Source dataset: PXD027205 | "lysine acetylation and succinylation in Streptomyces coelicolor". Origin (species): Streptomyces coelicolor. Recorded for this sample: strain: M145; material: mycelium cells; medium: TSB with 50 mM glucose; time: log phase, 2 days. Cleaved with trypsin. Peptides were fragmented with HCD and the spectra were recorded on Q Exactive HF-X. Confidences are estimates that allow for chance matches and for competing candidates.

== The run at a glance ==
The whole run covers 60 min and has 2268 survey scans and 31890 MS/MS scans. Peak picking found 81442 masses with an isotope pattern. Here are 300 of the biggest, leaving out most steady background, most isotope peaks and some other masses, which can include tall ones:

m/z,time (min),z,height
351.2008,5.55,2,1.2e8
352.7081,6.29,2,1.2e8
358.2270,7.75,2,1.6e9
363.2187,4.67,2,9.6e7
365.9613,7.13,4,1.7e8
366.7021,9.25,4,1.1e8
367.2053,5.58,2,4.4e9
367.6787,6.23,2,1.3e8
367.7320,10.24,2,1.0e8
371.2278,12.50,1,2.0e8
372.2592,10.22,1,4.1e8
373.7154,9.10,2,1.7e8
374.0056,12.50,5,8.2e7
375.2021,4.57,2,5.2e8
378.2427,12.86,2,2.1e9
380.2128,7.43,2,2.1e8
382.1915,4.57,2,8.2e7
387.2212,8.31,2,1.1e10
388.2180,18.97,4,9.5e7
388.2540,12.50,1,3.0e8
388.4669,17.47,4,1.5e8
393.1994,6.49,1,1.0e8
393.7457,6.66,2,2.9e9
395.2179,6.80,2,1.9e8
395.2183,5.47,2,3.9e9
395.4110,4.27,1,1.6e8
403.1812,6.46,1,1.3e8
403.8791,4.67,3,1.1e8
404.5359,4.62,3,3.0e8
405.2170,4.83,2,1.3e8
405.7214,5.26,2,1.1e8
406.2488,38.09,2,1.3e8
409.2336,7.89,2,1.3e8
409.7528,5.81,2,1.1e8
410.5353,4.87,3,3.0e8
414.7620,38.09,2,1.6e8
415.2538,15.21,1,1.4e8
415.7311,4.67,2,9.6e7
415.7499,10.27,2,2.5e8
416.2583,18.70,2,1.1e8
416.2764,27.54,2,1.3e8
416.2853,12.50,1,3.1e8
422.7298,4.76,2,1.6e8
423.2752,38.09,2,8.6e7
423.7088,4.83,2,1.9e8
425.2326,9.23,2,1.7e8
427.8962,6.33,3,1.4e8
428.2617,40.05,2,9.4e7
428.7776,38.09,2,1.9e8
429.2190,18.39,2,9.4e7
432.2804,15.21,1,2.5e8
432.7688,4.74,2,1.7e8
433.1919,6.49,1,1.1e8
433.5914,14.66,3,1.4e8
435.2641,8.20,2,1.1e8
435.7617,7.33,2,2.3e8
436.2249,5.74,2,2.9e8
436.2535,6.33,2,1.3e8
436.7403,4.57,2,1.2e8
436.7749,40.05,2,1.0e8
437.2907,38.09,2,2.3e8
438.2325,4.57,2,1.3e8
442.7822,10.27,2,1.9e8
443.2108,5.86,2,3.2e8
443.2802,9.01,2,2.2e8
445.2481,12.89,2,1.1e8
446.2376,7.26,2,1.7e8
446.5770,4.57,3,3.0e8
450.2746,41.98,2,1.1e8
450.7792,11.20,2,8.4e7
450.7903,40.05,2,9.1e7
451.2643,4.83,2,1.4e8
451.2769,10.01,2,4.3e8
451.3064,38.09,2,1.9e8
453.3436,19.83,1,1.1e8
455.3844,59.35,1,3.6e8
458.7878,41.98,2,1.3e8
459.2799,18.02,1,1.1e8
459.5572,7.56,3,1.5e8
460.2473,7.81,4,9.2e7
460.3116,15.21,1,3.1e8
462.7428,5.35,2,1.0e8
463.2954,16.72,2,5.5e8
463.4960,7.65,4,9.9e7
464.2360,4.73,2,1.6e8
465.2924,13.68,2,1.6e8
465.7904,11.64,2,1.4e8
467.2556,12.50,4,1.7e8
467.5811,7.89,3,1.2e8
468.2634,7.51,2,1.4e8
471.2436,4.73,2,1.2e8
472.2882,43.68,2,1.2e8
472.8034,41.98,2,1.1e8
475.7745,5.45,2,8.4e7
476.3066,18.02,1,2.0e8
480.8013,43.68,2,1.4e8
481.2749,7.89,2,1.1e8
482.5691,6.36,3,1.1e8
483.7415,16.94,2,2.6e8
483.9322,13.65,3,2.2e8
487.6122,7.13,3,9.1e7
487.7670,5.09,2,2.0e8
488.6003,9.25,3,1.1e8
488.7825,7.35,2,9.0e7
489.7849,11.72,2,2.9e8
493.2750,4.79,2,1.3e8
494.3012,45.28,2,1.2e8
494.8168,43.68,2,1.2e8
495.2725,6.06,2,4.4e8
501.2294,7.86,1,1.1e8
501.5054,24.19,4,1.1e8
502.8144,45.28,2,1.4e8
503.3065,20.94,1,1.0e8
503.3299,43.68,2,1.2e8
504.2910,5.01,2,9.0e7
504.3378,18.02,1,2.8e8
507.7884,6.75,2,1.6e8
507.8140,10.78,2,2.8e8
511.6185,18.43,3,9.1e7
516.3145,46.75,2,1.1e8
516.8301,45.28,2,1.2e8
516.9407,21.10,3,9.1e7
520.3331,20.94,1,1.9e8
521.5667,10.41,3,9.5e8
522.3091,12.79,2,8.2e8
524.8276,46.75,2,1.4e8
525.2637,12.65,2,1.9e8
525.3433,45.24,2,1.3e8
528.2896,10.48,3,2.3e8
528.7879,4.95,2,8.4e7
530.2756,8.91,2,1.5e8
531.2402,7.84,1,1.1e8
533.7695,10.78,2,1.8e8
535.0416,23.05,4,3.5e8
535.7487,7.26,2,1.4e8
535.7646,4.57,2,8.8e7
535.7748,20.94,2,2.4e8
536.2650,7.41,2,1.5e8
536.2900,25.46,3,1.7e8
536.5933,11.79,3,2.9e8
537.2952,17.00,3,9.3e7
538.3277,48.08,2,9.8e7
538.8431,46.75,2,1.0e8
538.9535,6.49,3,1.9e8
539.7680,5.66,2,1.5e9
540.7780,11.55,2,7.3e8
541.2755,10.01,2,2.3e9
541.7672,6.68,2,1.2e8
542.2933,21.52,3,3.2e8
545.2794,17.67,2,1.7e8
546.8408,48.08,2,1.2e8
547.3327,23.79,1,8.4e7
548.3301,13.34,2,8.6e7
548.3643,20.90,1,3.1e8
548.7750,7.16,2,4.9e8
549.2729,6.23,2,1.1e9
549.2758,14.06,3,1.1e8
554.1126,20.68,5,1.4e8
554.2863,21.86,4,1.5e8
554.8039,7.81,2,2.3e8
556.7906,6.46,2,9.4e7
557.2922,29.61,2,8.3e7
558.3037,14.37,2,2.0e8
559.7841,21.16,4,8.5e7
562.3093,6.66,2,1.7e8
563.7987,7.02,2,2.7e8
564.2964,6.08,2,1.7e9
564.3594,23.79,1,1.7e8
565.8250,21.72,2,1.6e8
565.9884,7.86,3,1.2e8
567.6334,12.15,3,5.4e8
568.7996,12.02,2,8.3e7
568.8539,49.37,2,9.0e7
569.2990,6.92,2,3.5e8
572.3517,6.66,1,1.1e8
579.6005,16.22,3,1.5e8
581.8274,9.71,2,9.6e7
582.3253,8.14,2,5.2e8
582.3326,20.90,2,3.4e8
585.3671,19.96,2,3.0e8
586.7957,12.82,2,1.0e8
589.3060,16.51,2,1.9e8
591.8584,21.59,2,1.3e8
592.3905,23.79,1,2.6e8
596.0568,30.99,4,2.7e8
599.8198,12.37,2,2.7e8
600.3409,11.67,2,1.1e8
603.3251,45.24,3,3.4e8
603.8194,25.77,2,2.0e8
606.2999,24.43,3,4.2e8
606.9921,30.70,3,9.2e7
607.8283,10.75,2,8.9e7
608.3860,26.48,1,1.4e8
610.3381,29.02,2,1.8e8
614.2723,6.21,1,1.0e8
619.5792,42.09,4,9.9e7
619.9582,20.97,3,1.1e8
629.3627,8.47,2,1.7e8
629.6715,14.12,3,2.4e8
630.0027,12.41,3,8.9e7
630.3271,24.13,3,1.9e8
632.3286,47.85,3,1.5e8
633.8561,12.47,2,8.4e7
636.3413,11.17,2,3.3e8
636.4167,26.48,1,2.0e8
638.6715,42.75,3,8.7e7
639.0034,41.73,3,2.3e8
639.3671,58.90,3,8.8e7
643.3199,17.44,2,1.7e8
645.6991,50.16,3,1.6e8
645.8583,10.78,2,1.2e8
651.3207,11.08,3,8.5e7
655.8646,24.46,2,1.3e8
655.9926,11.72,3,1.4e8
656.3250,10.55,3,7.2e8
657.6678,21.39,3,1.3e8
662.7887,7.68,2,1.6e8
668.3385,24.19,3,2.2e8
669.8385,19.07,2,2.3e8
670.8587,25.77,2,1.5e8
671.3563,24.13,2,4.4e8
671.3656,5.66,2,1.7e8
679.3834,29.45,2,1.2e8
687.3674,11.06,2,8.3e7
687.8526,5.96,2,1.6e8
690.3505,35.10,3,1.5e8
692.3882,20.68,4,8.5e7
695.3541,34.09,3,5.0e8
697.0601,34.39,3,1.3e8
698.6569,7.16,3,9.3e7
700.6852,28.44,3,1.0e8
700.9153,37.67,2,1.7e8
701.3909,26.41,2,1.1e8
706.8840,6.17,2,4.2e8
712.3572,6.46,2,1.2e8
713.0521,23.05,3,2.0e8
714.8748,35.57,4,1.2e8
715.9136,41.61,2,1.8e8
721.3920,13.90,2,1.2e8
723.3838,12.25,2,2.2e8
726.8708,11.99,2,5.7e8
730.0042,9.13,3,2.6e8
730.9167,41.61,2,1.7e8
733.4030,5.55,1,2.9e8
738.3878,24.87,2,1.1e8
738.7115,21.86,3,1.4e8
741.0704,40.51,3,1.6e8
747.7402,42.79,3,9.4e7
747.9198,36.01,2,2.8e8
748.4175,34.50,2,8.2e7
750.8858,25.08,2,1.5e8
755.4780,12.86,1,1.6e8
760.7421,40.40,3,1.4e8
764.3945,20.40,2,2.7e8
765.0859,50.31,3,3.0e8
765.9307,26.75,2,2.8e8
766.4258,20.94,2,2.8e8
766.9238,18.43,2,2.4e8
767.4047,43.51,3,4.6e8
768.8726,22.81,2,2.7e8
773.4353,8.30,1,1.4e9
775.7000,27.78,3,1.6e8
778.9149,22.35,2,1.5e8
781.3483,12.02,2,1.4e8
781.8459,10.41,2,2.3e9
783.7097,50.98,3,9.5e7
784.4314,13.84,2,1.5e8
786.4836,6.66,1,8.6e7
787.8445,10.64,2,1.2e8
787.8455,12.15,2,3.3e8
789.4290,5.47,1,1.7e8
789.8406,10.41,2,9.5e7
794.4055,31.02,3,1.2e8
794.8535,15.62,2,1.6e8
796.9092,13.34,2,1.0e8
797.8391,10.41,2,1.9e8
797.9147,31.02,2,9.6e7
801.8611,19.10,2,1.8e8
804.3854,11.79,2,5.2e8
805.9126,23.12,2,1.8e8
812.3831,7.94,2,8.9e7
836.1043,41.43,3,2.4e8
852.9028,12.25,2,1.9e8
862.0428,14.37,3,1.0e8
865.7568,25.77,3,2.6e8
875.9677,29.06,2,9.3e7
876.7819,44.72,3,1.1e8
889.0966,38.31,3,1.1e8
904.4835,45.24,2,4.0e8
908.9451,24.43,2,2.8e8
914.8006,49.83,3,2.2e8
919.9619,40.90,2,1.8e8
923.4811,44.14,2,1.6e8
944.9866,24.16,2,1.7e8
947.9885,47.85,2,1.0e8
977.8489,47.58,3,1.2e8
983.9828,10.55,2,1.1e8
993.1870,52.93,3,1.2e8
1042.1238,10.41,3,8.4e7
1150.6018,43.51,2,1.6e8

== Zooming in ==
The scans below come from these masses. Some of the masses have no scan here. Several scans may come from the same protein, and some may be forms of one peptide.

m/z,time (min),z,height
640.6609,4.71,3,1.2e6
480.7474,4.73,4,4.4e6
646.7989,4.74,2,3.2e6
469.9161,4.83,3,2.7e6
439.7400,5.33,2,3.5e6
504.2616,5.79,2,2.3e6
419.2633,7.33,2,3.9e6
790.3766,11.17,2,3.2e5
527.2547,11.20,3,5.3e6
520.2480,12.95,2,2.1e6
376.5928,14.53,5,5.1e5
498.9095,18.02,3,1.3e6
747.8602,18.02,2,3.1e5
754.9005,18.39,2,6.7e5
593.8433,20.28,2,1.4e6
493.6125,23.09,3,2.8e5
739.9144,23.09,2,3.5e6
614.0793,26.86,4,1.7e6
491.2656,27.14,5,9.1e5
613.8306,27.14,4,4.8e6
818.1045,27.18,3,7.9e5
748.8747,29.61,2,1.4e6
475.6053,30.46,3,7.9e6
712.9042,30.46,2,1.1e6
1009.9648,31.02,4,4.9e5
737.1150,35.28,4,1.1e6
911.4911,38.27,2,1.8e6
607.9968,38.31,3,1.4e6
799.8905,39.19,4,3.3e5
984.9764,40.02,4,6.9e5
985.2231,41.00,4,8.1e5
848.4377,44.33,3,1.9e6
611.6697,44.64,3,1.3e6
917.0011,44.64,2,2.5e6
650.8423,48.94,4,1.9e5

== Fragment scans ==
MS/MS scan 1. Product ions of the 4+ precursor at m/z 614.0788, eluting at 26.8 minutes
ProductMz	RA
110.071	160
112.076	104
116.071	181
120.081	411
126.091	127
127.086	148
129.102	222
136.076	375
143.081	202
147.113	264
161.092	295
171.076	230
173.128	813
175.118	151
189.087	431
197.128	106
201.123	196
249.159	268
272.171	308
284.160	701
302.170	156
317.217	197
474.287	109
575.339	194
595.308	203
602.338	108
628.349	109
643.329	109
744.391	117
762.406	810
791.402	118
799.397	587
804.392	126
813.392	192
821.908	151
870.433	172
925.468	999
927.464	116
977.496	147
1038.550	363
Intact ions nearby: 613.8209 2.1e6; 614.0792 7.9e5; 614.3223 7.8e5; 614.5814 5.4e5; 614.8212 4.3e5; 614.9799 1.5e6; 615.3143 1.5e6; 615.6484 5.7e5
Candidates, best first:
- K[+43.0058]HGHTDKPVVLLNTAGFYDGLK (0.25)
- KHGHTDK[+43.0058]PVVLLNTAGFYDGLK (0.10)
Same sequence; the site is what is uncertain.
Interpreted peaks, taking the likeliest candidate:
y1: 147.113
y3: 317.217
y5: 595.308
y7: 799.397
y8: 870.433
b11++: 628.349
y1-H2O: 129.102
imm H: 110.071
imm F: 120.081
imm Y: 136.076

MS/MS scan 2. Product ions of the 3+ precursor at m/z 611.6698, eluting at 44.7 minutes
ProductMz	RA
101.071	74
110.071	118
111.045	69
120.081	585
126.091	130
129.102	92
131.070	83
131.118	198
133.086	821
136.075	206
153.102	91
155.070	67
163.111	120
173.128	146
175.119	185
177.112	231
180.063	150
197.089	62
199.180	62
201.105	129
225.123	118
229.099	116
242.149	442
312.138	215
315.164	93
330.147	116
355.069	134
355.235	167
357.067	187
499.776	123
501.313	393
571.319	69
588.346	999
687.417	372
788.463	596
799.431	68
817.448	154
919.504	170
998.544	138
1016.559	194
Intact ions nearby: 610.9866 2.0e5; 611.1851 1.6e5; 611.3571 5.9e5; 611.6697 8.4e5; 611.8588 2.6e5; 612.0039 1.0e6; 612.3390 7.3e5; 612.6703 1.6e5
Candidates, best first:
- LQLLDSFPMTVSGK[+42.0106]VR (0.99)
Interpreted peaks:
y1: 175.119
y4: 501.313
y5: 588.346
y6: 687.417
y7: 788.463
y8: 919.504
y9: 1016.559
b2: 242.149
b3: 355.235
b7: 817.448
y5-NH3: 571.319
y9-H2O: 998.544
y9-H2O++: 499.776
b2-NH3: 225.123
b7-H2O: 799.431
internal PM-CO: 201.105
internal PM: 229.099
internal PMT-H2O: 312.138
internal SGK[+42.0106]: 315.164
internal PMT: 330.147
imm Q: 101.071
imm F: 120.081
imm K(ac)-NH3: 126.091

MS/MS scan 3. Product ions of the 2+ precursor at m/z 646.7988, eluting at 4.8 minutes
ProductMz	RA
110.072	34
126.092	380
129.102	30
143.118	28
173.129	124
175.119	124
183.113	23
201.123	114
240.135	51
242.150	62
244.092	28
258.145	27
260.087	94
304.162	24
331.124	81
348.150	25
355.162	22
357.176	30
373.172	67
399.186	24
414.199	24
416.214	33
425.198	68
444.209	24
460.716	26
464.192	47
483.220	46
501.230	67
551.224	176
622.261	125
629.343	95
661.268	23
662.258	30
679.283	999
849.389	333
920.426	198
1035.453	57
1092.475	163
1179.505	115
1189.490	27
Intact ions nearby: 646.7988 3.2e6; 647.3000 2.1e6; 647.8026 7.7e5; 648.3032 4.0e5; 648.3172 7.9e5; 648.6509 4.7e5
Candidates, best first:
- LSGDAK[+42.0106]GASC[+57.0215]ER (0.99)
Interpreted peaks:
y1: 175.119
y2: 304.162
y3: 464.192
y4: 551.224
y5: 622.261
y6: 679.283
y7: 849.389
y7++: 425.198
y8: 920.426
y8++: 460.716
y9: 1035.453
y10: 1092.475
y11: 1179.505
b2: 201.123
b3: 258.145
b4: 373.172
b5: 444.209
y6-H2O: 661.268
y6-NH3: 662.258
b2-H2O: 183.113
b3-H2O: 240.135
b4-H2O: 355.162
a2: 173.129
a5: 416.214
internal AK[+42.0106]: 242.150
internal GDA: 244.092
internal SGD: 260.087
internal SGDA: 331.124
internal DAK[+42.0106]: 357.176
internal GDAK[+42.0106]: 414.199
imm K(ac)-NH3: 126.092
imm K(ac): 143.118

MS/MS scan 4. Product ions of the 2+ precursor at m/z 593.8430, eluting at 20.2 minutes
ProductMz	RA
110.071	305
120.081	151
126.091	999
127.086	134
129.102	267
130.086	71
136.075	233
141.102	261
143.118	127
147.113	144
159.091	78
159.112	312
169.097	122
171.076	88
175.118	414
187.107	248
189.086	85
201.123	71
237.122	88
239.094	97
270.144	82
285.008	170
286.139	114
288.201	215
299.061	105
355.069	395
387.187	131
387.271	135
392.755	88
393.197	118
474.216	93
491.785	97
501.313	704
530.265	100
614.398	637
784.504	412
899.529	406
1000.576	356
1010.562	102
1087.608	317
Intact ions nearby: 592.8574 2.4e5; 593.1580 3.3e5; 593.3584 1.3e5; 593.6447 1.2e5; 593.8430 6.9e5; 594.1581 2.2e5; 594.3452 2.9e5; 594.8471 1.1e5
Candidates, best first:
- VSTDK[+42.0106]INVLR (0.99)
Interpreted peaks:
y1: 175.118
y2: 288.201
y3: 387.271
y4: 501.313
y5: 614.398
y6: 784.504
y6++: 392.755
y7: 899.529
y8: 1000.576
y9: 1087.608
b2: 187.107
y8-H2O++: 491.785
b2-H2O: 169.097
b3-H2O: 270.144
a2: 159.112
internal ST-H2O: 171.076
internal ST: 189.086
internal DK[+42.0106]: 286.139
internal TDK[+42.0106]: 387.187
internal STDK[+42.0106]: 474.216
imm K(ac)-NH3: 126.091
imm K(ac): 143.118

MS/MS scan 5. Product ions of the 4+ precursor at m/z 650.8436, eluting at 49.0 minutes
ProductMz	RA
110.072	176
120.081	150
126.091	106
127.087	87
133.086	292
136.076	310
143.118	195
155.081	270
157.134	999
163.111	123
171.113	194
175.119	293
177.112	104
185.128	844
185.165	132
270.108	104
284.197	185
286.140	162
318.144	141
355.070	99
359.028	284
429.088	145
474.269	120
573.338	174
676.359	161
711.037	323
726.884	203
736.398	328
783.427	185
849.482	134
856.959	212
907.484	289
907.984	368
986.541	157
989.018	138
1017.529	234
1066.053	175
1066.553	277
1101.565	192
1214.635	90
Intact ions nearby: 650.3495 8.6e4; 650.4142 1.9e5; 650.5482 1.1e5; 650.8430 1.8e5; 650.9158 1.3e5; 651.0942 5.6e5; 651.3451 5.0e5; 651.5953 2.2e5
Candidates, best first:
- ALVADPGYTFLTHIDHLYVLADR (0.99)
Interpreted peaks:
y1: 175.119
y4: 474.269
y5: 573.338
y6: 736.398
y7: 849.482
y8: 986.541
y9: 1101.565
y11++: 676.359
y12++: 726.884
y13++: 783.427
y14++: 856.959
y15++: 907.484
y16++: 989.018
y17++: 1017.529
y18++: 1066.053
y18+++: 711.037
b2: 185.128
b3: 284.197
a2: 157.134
internal PG-CO: 127.087
internal VA-CO: 143.118
internal PG: 155.081
internal VA: 171.113
internal DPG: 270.108
internal VAD: 286.140
internal PGY: 318.144
imm H: 110.072
imm F: 120.081
imm Y: 136.076
y15++ iso1: 907.984
y18++ iso1: 1066.553

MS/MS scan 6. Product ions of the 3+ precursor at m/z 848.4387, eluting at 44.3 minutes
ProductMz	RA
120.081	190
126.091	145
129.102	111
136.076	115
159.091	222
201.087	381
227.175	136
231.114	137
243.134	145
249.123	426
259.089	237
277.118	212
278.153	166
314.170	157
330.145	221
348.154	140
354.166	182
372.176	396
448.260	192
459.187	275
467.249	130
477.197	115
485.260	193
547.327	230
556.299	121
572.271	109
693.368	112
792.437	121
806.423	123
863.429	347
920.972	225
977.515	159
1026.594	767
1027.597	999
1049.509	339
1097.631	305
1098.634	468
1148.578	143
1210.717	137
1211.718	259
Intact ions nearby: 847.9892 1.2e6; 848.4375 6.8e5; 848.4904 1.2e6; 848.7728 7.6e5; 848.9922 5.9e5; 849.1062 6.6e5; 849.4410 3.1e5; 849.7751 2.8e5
Candidates, best first:
- EFAELLGK[+42.0106]GGHTLVWGGSDVGLMK (0.99)
Interpreted peaks:
y2: 278.153
y4: 448.260
y5: 547.327
y9: 863.429
y10: 1049.509
y11: 1148.578
y18++: 920.972
y19++: 977.515
b2: 277.118
b3: 348.154
b4: 477.197
y1-H2O: 129.102
b3-H2O: 330.145
b4-H2O: 459.187
b5-H2O: 572.271
b9-H2O++: 485.260
a2: 249.123
internal AE: 201.087
internal LL: 227.175
internal EL: 243.134
internal AEL: 314.170
imm F: 120.081
imm K(ac)-NH3: 126.091
imm W: 159.091

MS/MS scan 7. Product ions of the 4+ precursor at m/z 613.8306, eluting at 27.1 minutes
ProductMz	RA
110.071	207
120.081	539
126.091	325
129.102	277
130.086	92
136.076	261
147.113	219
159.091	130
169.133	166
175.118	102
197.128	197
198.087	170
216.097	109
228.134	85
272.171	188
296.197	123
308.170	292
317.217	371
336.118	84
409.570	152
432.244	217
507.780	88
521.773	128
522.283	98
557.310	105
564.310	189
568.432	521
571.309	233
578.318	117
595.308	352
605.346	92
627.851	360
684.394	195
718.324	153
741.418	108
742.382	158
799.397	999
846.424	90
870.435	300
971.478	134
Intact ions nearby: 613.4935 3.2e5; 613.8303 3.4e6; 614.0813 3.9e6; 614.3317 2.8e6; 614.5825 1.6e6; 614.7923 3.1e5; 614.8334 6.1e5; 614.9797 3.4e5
Candidates, best first:
- K[+42.0106]HGHTDKPVVLLNTAGFYDGLK (0.98)
Interpreted peaks:
y1: 147.113
y3: 317.217
y4: 432.244
y5: 595.308
y6: 742.382
y7: 799.397
y8: 870.435
y9: 971.478
b2: 308.170
b6: 718.324
b7: 846.424
b9++: 521.773
b10++: 571.309
b11++: 627.851
b12++: 684.394
b13++: 741.418
y1-H2O: 129.102
y1-NH3: 130.086
internal PV-CO: 169.133
internal PV: 197.128
internal NT-H2O: 198.087
internal NT: 216.097
internal LN: 228.134
internal PVV: 296.197
internal YDG: 336.118
imm H: 110.071
imm F: 120.081
imm K(ac)-NH3: 126.091
imm Y: 136.076

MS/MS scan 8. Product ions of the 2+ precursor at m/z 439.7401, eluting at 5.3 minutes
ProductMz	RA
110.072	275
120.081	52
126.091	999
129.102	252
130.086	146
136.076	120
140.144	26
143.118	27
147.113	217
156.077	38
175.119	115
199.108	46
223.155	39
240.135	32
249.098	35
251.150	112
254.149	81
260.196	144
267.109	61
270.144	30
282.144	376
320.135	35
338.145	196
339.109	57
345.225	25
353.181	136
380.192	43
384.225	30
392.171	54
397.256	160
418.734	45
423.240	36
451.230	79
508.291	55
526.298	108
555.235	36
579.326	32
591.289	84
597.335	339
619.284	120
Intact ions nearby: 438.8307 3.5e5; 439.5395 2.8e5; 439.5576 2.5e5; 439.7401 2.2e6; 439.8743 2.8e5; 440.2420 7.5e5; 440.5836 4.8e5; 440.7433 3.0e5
Candidates, best first:
- [-17.0265]-QK[+42.0106]AEHLK (0.99)
Interpreted peaks:
y1: 147.113
y2: 260.196
y3: 397.256
y4: 526.298
y5: 597.335
y6++: 384.225
b2: 282.144
b3: 353.181
b5: 619.284
y1-H2O: 129.102
y1-NH3: 130.086
y4-H2O: 508.291
y5-H2O: 579.326
a2: 254.149
a5: 591.289
internal HL-CO: 223.155
internal EH-H2O: 249.098
internal HL: 251.150
internal EH: 267.109
internal AEH-H2O: 320.135
internal AEH: 338.145
internal EHL: 380.192
internal AEHL: 451.230
imm H: 110.072
imm K(ac)-NH3: 126.091
imm K(ac): 143.118

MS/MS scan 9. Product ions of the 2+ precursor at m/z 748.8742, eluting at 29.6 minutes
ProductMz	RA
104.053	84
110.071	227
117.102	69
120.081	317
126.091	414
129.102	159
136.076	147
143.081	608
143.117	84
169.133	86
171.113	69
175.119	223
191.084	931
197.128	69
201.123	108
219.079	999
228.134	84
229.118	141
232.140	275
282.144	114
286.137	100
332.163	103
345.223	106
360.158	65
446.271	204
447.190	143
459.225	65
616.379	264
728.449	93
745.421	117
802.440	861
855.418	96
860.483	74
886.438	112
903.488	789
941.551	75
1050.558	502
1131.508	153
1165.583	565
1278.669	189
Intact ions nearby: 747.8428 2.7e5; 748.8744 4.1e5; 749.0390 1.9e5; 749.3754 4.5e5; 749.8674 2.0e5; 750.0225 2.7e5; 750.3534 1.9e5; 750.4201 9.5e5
Candidates, best first:
- SMLDFTGEK[+42.0106]TIGR (0.99)
Interpreted peaks:
y1: 175.119
y2: 232.140
y3: 345.223
y4: 446.271
y5: 616.379
y6: 745.421
y7: 802.440
y8: 903.488
y9: 1050.558
y10: 1165.583
y11: 1278.669
b2: 219.079
b3: 332.163
b4: 447.190
a2: 191.084
internal IG: 171.113
internal LD-CO: 201.123
internal LD: 229.118
internal MLD: 360.158
imm M: 104.053
imm F: 120.081
imm K(ac)-NH3: 126.091
imm K(ac): 143.117

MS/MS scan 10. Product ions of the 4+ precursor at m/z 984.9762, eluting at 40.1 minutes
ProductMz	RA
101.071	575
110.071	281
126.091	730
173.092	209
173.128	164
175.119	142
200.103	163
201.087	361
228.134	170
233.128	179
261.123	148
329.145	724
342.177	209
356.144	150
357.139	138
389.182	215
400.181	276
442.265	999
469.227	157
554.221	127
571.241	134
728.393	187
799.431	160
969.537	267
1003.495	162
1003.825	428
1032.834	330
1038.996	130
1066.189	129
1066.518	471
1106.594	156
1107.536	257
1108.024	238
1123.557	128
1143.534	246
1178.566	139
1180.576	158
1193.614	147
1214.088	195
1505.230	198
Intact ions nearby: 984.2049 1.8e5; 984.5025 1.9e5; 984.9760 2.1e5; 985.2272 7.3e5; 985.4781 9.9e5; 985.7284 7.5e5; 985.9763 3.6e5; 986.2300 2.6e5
Candidates, best first:
- AEQANGK[+42.0106]TSPEELIAAAHSSC[+57.0215]FSMALSHGLAGAGTPPTK (0.90)
Interpreted peaks:
y4: 442.265
y8: 728.393
y9: 799.431
y11: 969.537
y12: 1106.594
y13: 1193.614
y21++: 1038.996
y22++: 1107.536
y24++: 1178.566
y25++: 1214.088
y30+++: 1003.495
y32+++: 1066.189
b2: 201.087
b3: 329.145
b4: 400.181
b6: 571.241
b6-NH3: 554.221
a2: 173.092
internal QA: 200.103
internal GK[+42.0106]: 228.134
internal NGK[+42.0106]: 342.177
internal PEE: 356.144
internal PEEL: 469.227
imm Q: 101.071
imm H: 110.071
imm K(ac)-NH3: 126.091
y30+++ iso1: 1003.825
y32+++ iso1: 1066.518

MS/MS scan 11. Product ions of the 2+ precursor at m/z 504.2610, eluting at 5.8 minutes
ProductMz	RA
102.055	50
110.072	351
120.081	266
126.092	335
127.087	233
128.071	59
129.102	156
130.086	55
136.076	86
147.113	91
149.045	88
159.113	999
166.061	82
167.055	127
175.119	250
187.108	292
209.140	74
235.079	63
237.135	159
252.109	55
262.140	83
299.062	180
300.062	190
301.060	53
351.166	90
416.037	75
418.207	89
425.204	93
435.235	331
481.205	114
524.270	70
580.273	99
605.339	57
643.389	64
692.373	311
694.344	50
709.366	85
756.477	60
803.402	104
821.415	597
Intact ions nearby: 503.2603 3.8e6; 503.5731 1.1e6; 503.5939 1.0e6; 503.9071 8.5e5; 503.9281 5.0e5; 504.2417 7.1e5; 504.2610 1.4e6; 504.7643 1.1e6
Candidates, best first:
- SVESK[+42.0106]PYR (0.90)
Interpreted peaks:
y1: 175.119
y3: 435.235
y4: 605.339
y5: 692.373
y6: 821.415
b2: 187.108
y3-NH3: 418.207
y6-H2O: 803.402
a2: 159.113
imm E: 102.055
imm K(ac)-NH3: 126.092
imm Y: 136.076

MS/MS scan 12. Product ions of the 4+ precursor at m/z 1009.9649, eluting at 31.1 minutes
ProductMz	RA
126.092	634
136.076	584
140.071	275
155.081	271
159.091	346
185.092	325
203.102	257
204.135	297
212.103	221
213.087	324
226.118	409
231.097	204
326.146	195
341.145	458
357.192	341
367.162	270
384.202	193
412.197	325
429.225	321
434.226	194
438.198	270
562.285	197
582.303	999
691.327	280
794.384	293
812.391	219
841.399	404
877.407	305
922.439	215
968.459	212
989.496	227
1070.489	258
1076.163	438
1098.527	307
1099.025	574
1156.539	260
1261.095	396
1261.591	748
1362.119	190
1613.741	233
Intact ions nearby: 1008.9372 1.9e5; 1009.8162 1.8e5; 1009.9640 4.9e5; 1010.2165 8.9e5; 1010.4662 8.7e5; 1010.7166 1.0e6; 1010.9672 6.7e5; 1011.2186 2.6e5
Candidates, best first:
- ETPGAWK[+42.0106]PDQYSNPNNPLSHYHSTGPELWEQTEGK (0.90)
Interpreted peaks:
y2: 204.135
y4: 434.226
y5: 562.285
y6: 691.327
y7: 877.407
y19++: 1098.527
y22++: 1261.095
b2: 231.097
b7: 812.391
b14: 1613.741
b2-H2O: 213.087
b4-H2O: 367.162
b5-H2O: 438.198
b7-H2O: 794.384
a2: 203.102
internal PGA: 226.118
internal NPN: 326.146
internal PDQ: 341.145
internal PGAW: 412.197
internal PGAWK[+42.0106]: 582.303
imm K(ac)-NH3: 126.092
imm Y: 136.076
imm W: 159.091
y19++ iso1: 1099.025
y22++ iso1: 1261.591

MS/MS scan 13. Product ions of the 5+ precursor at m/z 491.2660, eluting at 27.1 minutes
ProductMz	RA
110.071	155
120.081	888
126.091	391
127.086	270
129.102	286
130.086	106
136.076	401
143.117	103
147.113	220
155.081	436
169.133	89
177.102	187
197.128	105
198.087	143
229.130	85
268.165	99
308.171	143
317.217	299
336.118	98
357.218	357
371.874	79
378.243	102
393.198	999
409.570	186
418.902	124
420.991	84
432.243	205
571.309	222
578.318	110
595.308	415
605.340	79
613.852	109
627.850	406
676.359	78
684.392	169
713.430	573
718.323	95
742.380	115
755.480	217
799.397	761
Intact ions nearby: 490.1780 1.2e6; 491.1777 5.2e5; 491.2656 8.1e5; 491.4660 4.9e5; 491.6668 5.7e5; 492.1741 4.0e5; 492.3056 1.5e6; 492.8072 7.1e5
The same neutral mass as scan 7, at another charge and at about the same time. Shared peaks include scan 7's b11++, b12++, y1, y3, y4, y5, y6 and y7.
Candidates, best first:
- K[+42.0106]HGHTDKPVVLLNTAGFYDGLK (0.98)
Interpreted peaks:
y1: 147.113
y3: 317.217
y4: 432.243
y5: 595.308
y6: 742.380
y7: 799.397
b2: 308.171
b6: 718.323
b10++: 571.309
b11++: 627.850
b11+++: 418.902
b12++: 684.392
y1-H2O: 129.102
y1-NH3: 130.086
a1: 143.117
internal PV-CO: 169.133
internal PV: 197.128
internal YDG: 336.118
imm H: 110.071
imm F: 120.081
imm K(ac)-NH3: 126.091
imm Y: 136.076

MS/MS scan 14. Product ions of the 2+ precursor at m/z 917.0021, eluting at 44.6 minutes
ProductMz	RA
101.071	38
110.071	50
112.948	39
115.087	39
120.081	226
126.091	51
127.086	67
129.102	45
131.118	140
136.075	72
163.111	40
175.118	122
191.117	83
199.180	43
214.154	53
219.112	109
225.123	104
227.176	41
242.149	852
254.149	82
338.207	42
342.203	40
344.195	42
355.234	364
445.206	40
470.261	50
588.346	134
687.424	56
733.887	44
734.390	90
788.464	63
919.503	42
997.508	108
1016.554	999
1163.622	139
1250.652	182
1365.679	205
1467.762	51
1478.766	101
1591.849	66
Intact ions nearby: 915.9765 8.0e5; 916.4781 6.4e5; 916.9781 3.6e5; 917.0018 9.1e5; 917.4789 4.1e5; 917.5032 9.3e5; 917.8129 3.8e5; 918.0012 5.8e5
Same neutral mass as scan 2, in a different charge state and at about the same time. The peaks in common include scan 2's b2, b3, y1, y5, y7, y8 and y9.
Candidates, best first:
- LQLLDSFPMTVSGK[+42.0106]VR (0.99)
Interpreted peaks:
y1: 175.118
y5: 588.346
y7: 788.464
y8: 919.503
y9: 1016.554
y10: 1163.622
y11: 1250.652
y12: 1365.679
y13: 1478.766
y14: 1591.849
b2: 242.149
b3: 355.234
b2-NH3: 225.123
b3-NH3: 338.207
a2: 214.154
internal LL-CO: 199.180
internal LL: 227.176
internal LLD: 342.203
internal QLLD: 470.261
imm Q: 101.071
imm F: 120.081
imm K(ac)-NH3: 126.091

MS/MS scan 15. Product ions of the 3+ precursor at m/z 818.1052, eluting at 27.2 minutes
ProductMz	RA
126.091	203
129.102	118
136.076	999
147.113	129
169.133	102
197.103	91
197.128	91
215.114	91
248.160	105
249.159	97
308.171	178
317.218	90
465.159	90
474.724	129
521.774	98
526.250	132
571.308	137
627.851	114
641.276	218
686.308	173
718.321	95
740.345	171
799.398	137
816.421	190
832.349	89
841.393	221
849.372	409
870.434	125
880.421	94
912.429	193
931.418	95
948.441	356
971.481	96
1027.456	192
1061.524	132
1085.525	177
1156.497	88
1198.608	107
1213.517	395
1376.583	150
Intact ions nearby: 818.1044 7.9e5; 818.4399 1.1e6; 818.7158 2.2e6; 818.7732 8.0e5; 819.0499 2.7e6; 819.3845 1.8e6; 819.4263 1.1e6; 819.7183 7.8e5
The same neutral mass as scan 13, at another charge and at about the same time. Recurring here: scan 13's b2, b6, b10++, b11++, y1, y3 and y7.
Candidates, best first:
- K[+42.0106]HGHTDKPVVLLNTAGFYDGLK (0.99)
Interpreted peaks:
y1: 147.113
y3: 317.218
y7: 799.398
y8: 870.434
y9: 971.481
y10: 1085.525
y11: 1198.608
b2: 308.171
b6: 718.321
b9++: 521.774
b10++: 571.308
b11++: 627.851
y1-H2O: 129.102
imm K(ac)-NH3: 126.091
imm Y: 136.076

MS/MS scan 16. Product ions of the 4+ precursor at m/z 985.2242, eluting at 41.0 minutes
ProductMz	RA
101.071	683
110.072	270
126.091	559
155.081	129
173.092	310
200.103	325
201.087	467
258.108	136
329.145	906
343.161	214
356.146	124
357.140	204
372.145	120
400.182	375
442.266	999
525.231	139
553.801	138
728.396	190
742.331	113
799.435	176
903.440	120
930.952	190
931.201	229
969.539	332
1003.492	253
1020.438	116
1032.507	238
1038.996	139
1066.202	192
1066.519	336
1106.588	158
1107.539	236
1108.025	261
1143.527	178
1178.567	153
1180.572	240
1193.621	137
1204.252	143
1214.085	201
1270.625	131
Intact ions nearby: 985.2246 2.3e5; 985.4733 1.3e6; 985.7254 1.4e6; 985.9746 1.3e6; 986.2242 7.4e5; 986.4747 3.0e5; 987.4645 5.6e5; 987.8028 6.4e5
Against scan 10, the neutral mass is about 0.99 Da heavier. The peaks in common include scan 10's y12, y13, y21++, y22++, y24++, y25++, y30+++ and y32+++.
Candidates, best first:
- AEQAN[+0.9840]GK[+42.0106]TSPEELIAAAHSSC[+57.0215]FSMALSHGLAGAGTPPTK (0.90)
Interpreted peaks:
y4: 442.266
y8: 728.396
y9: 799.435
y11: 969.539
y12: 1106.588
y12++: 553.801
y13: 1193.621
y21++: 1038.996
y22++: 1107.539
y24++: 1178.567
y25++: 1214.085
y26++: 1270.625
y30+++: 1003.492
y31+++: 1032.507
y32+++: 1066.202
b2: 201.087
b3: 329.145
b4: 400.182
b7: 742.331
a2: 173.092
internal QA: 200.103
internal EQ: 258.108
internal N[+0.9840]GK[+42.0106]: 343.161
internal PEE: 356.146
imm Q: 101.071
imm H: 110.072
imm K(ac)-NH3: 126.091

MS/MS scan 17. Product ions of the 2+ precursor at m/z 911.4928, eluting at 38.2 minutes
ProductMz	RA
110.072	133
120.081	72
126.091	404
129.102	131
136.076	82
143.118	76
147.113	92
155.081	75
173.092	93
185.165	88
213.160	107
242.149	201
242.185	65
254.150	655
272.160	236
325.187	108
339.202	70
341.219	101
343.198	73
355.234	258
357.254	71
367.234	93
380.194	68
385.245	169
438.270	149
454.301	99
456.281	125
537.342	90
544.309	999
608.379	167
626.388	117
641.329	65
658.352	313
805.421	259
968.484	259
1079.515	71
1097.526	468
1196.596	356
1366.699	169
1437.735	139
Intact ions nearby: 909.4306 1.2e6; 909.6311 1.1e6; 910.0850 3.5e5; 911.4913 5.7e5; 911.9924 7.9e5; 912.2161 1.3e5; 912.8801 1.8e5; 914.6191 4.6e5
Candidates, best first:
- ATVLAK[+42.0106]VEYFNPGGSVK (0.99)
Interpreted peaks:
y1: 147.113
y6: 544.309
y7: 658.352
y8: 805.421
y9: 968.484
y10: 1097.526
y11: 1196.596
y12: 1366.699
y13: 1437.735
b2: 173.092
b3: 272.160
b4: 385.245
b5: 456.281
b6: 626.388
y1-H2O: 129.102
y7-NH3: 641.329
y10-H2O: 1079.515
b2-H2O: 155.081
b3-H2O: 254.150
b4-H2O: 367.234
b5-H2O: 438.270
b6-H2O: 608.379
internal VL-CO: 185.165
internal VL: 213.160
internal AK[+42.0106]: 242.149
internal AK[+42.0106]V: 341.219
internal LAK[+42.0106]: 355.234
internal VLAK[+42.0106]: 454.301
imm F: 120.081
imm K(ac)-NH3: 126.091
imm Y: 136.076
imm K(ac): 143.118

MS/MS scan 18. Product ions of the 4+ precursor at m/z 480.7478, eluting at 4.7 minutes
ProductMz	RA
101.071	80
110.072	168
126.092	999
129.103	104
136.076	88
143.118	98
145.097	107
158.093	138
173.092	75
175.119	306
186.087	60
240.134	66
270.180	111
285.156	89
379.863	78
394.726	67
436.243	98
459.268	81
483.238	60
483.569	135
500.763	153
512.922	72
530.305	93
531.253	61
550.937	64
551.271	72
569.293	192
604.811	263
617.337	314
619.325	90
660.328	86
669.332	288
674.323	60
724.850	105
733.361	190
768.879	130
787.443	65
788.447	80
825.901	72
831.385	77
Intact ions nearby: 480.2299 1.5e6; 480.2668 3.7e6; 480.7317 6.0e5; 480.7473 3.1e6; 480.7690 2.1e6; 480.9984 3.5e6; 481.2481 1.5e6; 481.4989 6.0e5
Candidates, best first:
- VK[+42.0106]NAQEAHEAIRPSGDR (0.99)
Interpreted peaks:
y1: 175.119
y5: 531.253
y8++: 436.243
y9++: 500.763
y10++: 569.293
y10+++: 379.863
y11++: 604.811
y12++: 669.332
y13++: 733.361
y14++: 768.879
y14+++: 512.922
y15++: 825.901
y15+++: 550.937
b2: 270.180
y1-NH3: 158.093
y12-H2O++: 660.328
y13-NH3++: 724.850
internal NA: 186.087
internal K[+42.0106]N: 285.156
imm Q: 101.071
imm H: 110.072
imm K(ac)-NH3: 126.092
imm K(ac): 143.118
y15+++ iso1: 551.271

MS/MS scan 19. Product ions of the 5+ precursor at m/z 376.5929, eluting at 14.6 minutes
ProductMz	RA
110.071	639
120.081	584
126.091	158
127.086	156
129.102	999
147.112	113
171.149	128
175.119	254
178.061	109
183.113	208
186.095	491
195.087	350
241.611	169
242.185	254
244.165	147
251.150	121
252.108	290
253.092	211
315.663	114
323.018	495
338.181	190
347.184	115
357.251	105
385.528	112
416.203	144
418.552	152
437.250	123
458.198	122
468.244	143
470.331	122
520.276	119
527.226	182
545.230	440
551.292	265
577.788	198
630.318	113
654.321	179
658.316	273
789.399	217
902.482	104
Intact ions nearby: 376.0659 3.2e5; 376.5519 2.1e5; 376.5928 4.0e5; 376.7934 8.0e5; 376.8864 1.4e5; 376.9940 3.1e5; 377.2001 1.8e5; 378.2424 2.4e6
Candidates, best first: no confident match

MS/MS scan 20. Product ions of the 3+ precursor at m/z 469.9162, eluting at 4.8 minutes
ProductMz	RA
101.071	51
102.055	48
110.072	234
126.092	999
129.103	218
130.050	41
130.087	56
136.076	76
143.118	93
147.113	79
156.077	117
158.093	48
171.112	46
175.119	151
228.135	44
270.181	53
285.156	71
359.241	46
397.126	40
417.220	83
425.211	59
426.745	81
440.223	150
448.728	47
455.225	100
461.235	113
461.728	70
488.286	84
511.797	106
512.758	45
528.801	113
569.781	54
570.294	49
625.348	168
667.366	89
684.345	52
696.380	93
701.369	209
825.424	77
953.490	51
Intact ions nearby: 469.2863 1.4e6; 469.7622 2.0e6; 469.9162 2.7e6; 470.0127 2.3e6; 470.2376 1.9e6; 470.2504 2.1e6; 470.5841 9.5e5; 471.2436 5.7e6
Against scan 18, the neutral mass is about 512.24 Da lighter. The peaks in common include scan 18's b2 and y1. Moved by the same mass, divided by the ion's charge: scan 18's y14++ to 512.758 (y9++ here), y15++ to 569.781 (y10++ here).
Candidates, best first:
- VK[+42.0106]NAQEAHEAIR (0.99)
Interpreted peaks:
y1: 175.119
y3: 359.241
y4: 488.286
y5: 625.348
y6: 696.380
y7: 825.424
y8: 953.490
y9++: 512.758
y10++: 569.781
b2: 270.181
b4++: 228.135
y1-NH3: 158.093
imm Q: 101.071
imm E: 102.055
imm H: 110.072
imm K(ac)-NH3: 126.092
imm K(ac): 143.118

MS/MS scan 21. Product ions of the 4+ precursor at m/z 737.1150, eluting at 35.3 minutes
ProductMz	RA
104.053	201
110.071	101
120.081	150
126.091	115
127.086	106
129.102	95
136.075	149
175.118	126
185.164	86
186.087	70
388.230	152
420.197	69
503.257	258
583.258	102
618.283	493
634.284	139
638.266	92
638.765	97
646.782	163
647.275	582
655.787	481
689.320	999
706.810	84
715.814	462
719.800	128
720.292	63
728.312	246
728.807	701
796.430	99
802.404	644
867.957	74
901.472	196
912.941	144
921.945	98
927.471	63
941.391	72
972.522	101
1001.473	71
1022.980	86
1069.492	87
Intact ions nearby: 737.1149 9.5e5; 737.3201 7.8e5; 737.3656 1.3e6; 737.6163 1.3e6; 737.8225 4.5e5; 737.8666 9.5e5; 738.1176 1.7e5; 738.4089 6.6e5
Candidates, best first:
- ANPHYWGDKPAVK[+43.0058]SFTMAVIADDNVR (0.60)
- ANPHYWGDK[+43.0058]PAVKSFTMAVIADDNVR (0.25)
Same sequence; the site is what is uncertain.
Interpreted peaks, taking the likeliest candidate:
y1: 175.118
y3: 388.230
y4: 503.257
y5: 618.283
y6: 689.320
y7: 802.404
y8: 901.472
y9: 972.522
b2: 186.087
b4: 420.197
b5: 583.258
b8: 941.391
b9: 1069.492
b16++: 921.945
b18++: 1022.980
b16-H2O++: 912.941
imm M: 104.053
imm H: 110.071
imm F: 120.081
imm Y: 136.075

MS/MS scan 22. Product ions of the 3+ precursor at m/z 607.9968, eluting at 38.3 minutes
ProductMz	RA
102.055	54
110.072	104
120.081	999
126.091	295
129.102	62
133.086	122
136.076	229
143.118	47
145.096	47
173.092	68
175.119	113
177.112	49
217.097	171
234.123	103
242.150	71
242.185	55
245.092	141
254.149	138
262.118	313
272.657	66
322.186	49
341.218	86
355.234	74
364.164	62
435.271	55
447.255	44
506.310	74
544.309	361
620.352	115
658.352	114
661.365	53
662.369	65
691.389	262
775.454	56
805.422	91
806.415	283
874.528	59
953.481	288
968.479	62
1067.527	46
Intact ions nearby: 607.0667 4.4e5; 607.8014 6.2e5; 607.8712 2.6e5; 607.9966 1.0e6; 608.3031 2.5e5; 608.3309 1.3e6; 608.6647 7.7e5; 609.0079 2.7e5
The same neutral mass as scan 17, at another charge and at about the same time. Recurring here: that scan's b2, y6, y7, y8 and y9.
Candidates, best first:
- ATVLAK[+42.0106]VEYFNPGGSVK (0.90)
Interpreted peaks:
y5: 447.255
y6: 544.309
y6++: 272.657
y7: 658.352
y8: 805.422
y9: 968.479
b2: 173.092
y1-H2O: 129.102
b3-H2O: 254.149
a2: 145.096
internal FN-CO: 234.123
internal AK[+42.0106]: 242.150
internal FN: 262.118
internal AK[+42.0106]V: 341.218
internal LAK[+42.0106]: 355.234
imm E: 102.055
imm F: 120.081
imm K(ac)-NH3: 126.091
imm Y: 136.076
imm K(ac): 143.118

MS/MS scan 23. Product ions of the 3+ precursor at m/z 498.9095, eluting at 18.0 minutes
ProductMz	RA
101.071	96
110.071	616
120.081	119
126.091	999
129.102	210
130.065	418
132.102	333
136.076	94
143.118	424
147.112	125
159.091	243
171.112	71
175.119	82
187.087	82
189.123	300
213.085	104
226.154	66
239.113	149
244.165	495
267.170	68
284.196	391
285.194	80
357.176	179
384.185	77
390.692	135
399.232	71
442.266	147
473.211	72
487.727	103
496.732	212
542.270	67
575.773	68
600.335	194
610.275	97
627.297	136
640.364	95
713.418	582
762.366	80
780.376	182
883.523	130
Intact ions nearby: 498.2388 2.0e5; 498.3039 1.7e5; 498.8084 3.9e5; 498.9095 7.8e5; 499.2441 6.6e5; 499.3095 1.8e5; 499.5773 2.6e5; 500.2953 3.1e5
Candidates, best first:
- HTYAHK[+42.0106]PDWQGI (0.99)
Interpreted peaks:
y1: 132.102
y2: 189.123
b2: 239.113
b4: 473.211
b5: 610.275
b6: 780.376
b6++: 390.692
b8++: 496.732
y2-H2O: 171.112
b6-H2O: 762.366
b8-H2O++: 487.727
internal YAHK[+42.0106]: 542.270
imm Q: 101.071
imm H: 110.071
imm K(ac)-NH3: 126.091
imm Y: 136.076
imm K(ac): 143.118
imm W: 159.091

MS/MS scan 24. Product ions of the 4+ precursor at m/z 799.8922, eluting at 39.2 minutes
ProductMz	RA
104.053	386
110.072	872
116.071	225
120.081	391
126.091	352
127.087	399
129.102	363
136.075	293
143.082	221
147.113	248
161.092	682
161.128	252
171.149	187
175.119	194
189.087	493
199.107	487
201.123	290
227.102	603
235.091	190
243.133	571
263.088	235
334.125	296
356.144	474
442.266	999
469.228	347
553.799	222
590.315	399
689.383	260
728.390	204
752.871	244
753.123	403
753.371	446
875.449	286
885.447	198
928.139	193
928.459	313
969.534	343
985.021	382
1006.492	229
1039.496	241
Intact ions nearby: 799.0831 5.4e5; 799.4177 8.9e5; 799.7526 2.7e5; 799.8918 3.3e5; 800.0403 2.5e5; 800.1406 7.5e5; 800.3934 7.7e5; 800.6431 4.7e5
Against scan 10, the neutral mass is about 740.34 Da lighter. The peaks in common include that scan's y4, y8 and y11.
Candidates, best first:
- TSPEELIAAAHSSC[+57.0215]FSMALSHGLAGAGTPPTK (0.90)
Interpreted peaks:
y1: 147.113
y4: 442.266
y8: 728.390
y11: 969.534
y12++: 553.799
y15++: 689.383
y30++++: 752.871
b2: 189.087
y1-H2O: 129.102
y2-NH3++: 116.071
a2: 161.092
internal PEE: 356.144
internal PEEL: 469.228
imm M: 104.053
imm H: 110.072
imm F: 120.081
y30++++ iso1: 753.123
y30++++ iso2: 753.371

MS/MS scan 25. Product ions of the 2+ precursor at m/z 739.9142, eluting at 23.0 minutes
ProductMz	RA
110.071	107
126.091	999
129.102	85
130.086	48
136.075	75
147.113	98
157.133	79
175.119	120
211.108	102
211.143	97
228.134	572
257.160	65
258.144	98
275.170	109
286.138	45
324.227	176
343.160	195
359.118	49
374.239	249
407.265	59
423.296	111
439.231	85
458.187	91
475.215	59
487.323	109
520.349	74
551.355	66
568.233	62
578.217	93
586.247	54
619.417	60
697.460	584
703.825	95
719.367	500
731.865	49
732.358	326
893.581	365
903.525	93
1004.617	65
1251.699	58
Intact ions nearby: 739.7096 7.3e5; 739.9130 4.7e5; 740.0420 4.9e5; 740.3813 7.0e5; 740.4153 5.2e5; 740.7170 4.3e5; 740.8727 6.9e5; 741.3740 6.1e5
Candidates, best first:
- GK[+42.0106]DDQPVPLIVQK (0.99)
Interpreted peaks:
y1: 147.113
y2: 275.170
y3: 374.239
y4: 487.323
y6: 697.460
y8: 893.581
y11: 1251.699
b2: 228.134
b3: 343.160
b4: 458.187
b5: 586.247
y1-H2O: 129.102
y1-NH3: 130.086
y2-H2O: 257.160
y2-NH3: 258.144
y9-NH3: 1004.617
b2-NH3: 211.108
b5-H2O: 568.233
internal PL: 211.143
internal K[+42.0106]D: 286.138
internal PLI: 324.227
internal DDQ: 359.118
internal PVPL: 407.265
internal VPLI: 423.296
internal PVPLI: 520.349
internal PLIVQ: 551.355
internal PVPLIV: 619.417
imm K(ac)-NH3: 126.091

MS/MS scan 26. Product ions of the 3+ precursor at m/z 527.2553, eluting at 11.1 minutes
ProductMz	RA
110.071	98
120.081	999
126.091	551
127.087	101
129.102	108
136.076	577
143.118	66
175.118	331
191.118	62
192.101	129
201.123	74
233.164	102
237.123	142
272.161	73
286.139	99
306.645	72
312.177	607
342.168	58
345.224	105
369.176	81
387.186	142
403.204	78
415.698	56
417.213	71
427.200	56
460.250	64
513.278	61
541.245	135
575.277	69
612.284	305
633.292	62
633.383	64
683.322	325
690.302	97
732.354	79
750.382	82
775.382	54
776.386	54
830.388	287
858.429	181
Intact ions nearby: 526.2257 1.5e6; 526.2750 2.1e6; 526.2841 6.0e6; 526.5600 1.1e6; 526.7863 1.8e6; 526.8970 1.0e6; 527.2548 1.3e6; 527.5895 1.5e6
Candidates, best first:
- YTK[+42.0106]DTVFAANDHR (0.98)
Interpreted peaks:
y1: 175.118
y2: 312.177
y3: 427.200
y4: 541.245
y5: 612.284
y5++: 306.645
y6: 683.322
y6++: 342.168
y7: 830.388
y7++: 415.698
b3-H2O: 417.213
b5-H2O: 633.292
b6-H2O: 732.354
a2: 237.123
internal TV: 201.123
internal TK[+42.0106]: 272.161
internal K[+42.0106]D: 286.139
internal TK[+42.0106]D-H2O: 369.176
internal TK[+42.0106]D: 387.186
imm H: 110.071
imm F: 120.081
imm K(ac)-NH3: 126.091
imm Y: 136.076
imm K(ac): 143.118

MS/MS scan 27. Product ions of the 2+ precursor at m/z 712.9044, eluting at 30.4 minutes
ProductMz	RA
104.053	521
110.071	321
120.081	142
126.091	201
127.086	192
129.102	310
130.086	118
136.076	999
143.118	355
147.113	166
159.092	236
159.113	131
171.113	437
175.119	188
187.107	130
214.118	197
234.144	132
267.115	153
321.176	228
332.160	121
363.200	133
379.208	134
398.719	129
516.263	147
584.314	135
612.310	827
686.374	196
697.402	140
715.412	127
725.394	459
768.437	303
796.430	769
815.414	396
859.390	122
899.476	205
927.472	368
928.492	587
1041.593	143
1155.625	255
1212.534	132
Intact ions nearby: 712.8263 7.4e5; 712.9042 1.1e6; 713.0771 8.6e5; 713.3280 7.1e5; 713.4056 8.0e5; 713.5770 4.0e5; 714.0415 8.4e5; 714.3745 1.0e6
Candidates, best first:
- AVVNLLEK[+42.0106]HFGR (0.99)
Interpreted peaks:
y1: 175.119
y3: 379.208
y4: 516.263
y5: 686.374
y6: 815.414
y7: 928.492
y9: 1155.625
b2: 171.113
a2: 143.118
imm H: 110.071
imm F: 120.081
imm K(ac)-NH3: 126.091

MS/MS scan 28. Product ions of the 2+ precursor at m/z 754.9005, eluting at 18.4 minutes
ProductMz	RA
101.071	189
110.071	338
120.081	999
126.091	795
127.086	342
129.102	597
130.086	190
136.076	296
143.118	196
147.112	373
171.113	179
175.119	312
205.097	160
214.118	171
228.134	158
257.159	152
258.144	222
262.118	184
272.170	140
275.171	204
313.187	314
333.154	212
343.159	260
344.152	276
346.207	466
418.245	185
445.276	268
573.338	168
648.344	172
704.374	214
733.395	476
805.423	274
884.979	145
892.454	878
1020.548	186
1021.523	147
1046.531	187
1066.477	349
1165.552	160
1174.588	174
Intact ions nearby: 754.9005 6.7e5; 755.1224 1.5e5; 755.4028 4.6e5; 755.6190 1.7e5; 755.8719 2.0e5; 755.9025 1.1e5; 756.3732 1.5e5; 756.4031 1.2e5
Candidates, best first: unidentified

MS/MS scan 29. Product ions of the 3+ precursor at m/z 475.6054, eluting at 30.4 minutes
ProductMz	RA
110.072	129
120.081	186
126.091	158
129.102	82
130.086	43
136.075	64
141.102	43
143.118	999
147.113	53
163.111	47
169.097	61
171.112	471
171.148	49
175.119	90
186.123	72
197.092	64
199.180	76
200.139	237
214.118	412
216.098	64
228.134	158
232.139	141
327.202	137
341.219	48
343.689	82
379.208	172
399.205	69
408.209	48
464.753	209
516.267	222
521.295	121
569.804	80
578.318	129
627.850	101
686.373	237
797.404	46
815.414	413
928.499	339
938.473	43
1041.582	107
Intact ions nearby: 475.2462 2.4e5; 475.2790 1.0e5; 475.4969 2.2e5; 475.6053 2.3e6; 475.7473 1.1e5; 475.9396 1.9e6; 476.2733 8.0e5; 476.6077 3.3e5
Same neutral mass as scan 27, at another charge and at about the same time. Shared peaks include that scan's b2, y1, y3, y4, y5, y6 and y7.
Candidates, best first:
- AVVNLLEK[+42.0106]HFGR (0.99)
Interpreted peaks:
y1: 175.119
y2: 232.139
y3: 379.208
y4: 516.267
y5: 686.373
y5++: 343.689
y6: 815.414
y6++: 408.209
y7: 928.499
y7++: 464.753
y8: 1041.582
y8++: 521.295
y9++: 578.318
y10++: 627.850
b2: 171.112
y6-H2O: 797.404
y6-H2O++: 399.205
y9-NH3++: 569.804
a2: 143.118
internal VN-CO: 186.123
internal NL-CO: 200.139
internal VN: 214.118
internal NL: 228.134
internal VNL: 327.202
internal NLL: 341.219
imm H: 110.072
imm F: 120.081
imm K(ac)-NH3: 126.091

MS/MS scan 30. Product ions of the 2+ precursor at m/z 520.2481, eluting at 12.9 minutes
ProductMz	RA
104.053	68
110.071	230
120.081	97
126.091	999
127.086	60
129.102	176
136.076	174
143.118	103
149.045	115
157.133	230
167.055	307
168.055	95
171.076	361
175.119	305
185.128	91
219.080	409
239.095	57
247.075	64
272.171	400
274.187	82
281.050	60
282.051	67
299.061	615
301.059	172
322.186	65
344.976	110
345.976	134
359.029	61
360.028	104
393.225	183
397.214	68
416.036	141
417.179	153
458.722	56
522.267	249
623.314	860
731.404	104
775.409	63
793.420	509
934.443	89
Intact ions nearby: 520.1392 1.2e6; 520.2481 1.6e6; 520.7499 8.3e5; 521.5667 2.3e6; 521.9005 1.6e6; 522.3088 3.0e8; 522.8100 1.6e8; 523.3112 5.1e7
Candidates, best first:
- DMK[+42.0106]TEAFR (0.99)
Interpreted peaks:
y1: 175.119
y2: 322.186
y3: 393.225
y4: 522.267
y5: 623.314
y6: 793.420
y6++: 397.214
b2: 247.075
b3: 417.179
y6-H2O: 775.409
a2: 219.080
imm M: 104.053
imm F: 120.081
imm K(ac)-NH3: 126.091
imm K(ac): 143.118

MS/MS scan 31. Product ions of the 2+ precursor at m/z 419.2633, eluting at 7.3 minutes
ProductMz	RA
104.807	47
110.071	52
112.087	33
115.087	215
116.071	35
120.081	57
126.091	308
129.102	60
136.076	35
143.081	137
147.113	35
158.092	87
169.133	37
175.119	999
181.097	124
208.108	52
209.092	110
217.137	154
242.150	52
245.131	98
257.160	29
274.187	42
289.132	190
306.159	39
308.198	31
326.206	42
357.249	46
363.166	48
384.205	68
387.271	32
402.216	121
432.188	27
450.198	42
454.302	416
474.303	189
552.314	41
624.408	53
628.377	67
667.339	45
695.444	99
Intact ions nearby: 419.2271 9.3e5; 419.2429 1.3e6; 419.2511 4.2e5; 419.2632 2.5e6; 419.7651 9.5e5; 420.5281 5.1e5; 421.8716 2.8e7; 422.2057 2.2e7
Candidates, best first:
- AAAK[+42.0106]PPLK (0.99)
Interpreted peaks:
y1: 147.113
y3: 357.249
y4: 454.302
y5: 624.408
y6: 695.444
b2: 143.081
y1-H2O: 129.102
a2: 115.087
internal PPL: 308.198
imm K(ac)-NH3: 126.091

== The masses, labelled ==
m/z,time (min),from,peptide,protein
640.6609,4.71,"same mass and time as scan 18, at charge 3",VK[+42.0106]NAQEAHEAIRPSGDR,topA
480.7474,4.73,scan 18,VK[+42.0106]NAQEAHEAIRPSGDR,topA
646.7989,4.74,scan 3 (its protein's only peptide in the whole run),LSGDAK[+42.0106]GASC[+57.0215]ER,SCO2625 (rests on one peptide)
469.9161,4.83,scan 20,VK[+42.0106]NAQEAHEAIR,topA
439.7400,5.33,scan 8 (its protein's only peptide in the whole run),[-17.0265]-QK[+42.0106]AEHLK,Metal-sensitive transcriptional regulator (Q9KZW5) (rests on one peptide)
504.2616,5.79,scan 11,SVESK[+42.0106]PYR,topA
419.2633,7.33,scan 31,AAAK[+42.0106]PPLK,topA
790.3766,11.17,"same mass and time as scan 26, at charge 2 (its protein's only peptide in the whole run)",YTK[+42.0106]DTVFAANDHR,Oxidoreducatse (Q9X7R4) (rests on one peptide)
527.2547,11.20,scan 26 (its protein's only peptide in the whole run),YTK[+42.0106]DTVFAANDHR,Oxidoreducatse (Q9X7R4) (rests on one peptide)
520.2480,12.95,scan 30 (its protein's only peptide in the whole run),DMK[+42.0106]TEAFR,redY (rests on one peptide)
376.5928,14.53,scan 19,unlabelled,-
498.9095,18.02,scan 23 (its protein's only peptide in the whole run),HTYAHK[+42.0106]PDWQGI,nagB (rests on one peptide)
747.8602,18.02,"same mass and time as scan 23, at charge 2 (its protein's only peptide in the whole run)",HTYAHK[+42.0106]PDWQGI,nagB (rests on one peptide)
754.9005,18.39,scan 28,unlabelled,-
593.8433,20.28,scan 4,VSTDK[+42.0106]INVLR,Cystathionine beta-synthase (Q9KZ71)
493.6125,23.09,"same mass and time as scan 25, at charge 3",GK[+42.0106]DDQPVPLIVQK,argS
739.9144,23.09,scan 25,GK[+42.0106]DDQPVPLIVQK,argS
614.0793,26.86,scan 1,K[+43.0058]HGHTDKPVVLLNTAGFYDGLK (only a guess),"Cytokinin riboside 5'-monophosphate phosphoribohydrolase (Q9Z588), if the peptide is right"
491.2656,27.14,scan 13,K[+42.0106]HGHTDKPVVLLNTAGFYDGLK,Cytokinin riboside 5'-monophosphate phosphoribohydrolase (Q9Z588)
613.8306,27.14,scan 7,K[+42.0106]HGHTDKPVVLLNTAGFYDGLK,Cytokinin riboside 5'-monophosphate phosphoribohydrolase (Q9Z588)
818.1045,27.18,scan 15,K[+42.0106]HGHTDKPVVLLNTAGFYDGLK,Cytokinin riboside 5'-monophosphate phosphoribohydrolase (Q9Z588)
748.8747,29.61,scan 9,SMLDFTGEK[+42.0106]TIGR,argS
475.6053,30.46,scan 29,AVVNLLEK[+42.0106]HFGR,topA
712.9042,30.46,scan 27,AVVNLLEK[+42.0106]HFGR,topA
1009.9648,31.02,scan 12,ETPGAWK[+42.0106]PDQYSNPNNPLSHYHSTGPELWEQTEGK,Cystathionine beta-synthase (Q9KZ71)
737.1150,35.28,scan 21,ANPHYWGDKPAVK[+43.0058]SFTMAVIADDNVR (site uncertain),Substrate binding protein (Q9ZBG2)
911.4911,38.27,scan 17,ATVLAK[+42.0106]VEYFNPGGSVK,Cystathionine beta-synthase (Q9KZ71)
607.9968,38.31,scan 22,ATVLAK[+42.0106]VEYFNPGGSVK,Cystathionine beta-synthase (Q9KZ71)
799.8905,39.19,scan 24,TSPEELIAAAHSSC[+57.0215]FSMALSHGLAGAGTPPTK,ATP/GTP binding protein (O86713)
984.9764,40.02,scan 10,AEQANGK[+42.0106]TSPEELIAAAHSSC[+57.0215]FSMALSHGLAGAGTPPTK,ATP/GTP binding protein (O86713)
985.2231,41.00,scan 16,AEQAN[+0.9840]GK[+42.0106]TSPEELIAAAHSSC[+57.0215]FSMALSHGLAGAGTPPTK,ATP/GTP binding protein (O86713)
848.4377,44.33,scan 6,EFAELLGK[+42.0106]GGHTLVWGGSDVGLMK,Cytokinin riboside 5'-monophosphate phosphoribohydrolase (Q9Z588)
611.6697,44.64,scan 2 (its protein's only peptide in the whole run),LQLLDSFPMTVSGK[+42.0106]VR,Long-chain-fatty-acid-CoA ligase (Q9Z5A6) (rests on one peptide)
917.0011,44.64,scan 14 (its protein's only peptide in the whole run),LQLLDSFPMTVSGK[+42.0106]VR,Long-chain-fatty-acid-CoA ligase (Q9Z5A6) (rests on one peptide)
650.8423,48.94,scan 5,ALVADPGYTFLTHIDHLYVLADR,Substrate binding protein (Q9ZBG2)

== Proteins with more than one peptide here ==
- Scans 4, 12, 17 and 22: 3 peptides of Cystathionine beta-synthase (SCO3077, Q9KZ71). These scans cover residues 28-44, 98-107 and 138-172 of its 461 residues.
- Scans 5 and 21: 2 peptides of Substrate binding protein (SCO6451, Q9ZBG2). These scans cover residues 223-248 and 490-512 of its 542 residues.
- Scans 6, 7, 13 and 15: 2 peptides of Cytokinin riboside 5'-monophosphate phosphoribohydrolase (SCO5491, Q9Z588). These scans cover residues 25-48 and 121-142 of its 182 residues. Scan 1 may belong here too.
- Scans 9 and 25: 2 peptides of Arginine--tRNA ligase (argS, Q9WX29). These scans cover residues 149-161 and 305-317 of its 586 residues.
- Scans 10, 16 and 24: 2 peptides of ATP/GTP binding protein (SCO6531, O86713). These scans cover residues 40-78 of its 141 residues.
- Scans 11, 18, 20, 27, 29 and 31: 5 peptides of DNA topoisomerase 1 (topA, Q9X909). These scans cover residues 285-292, 374-390, 552-563 and 822-829 of its 952 residues.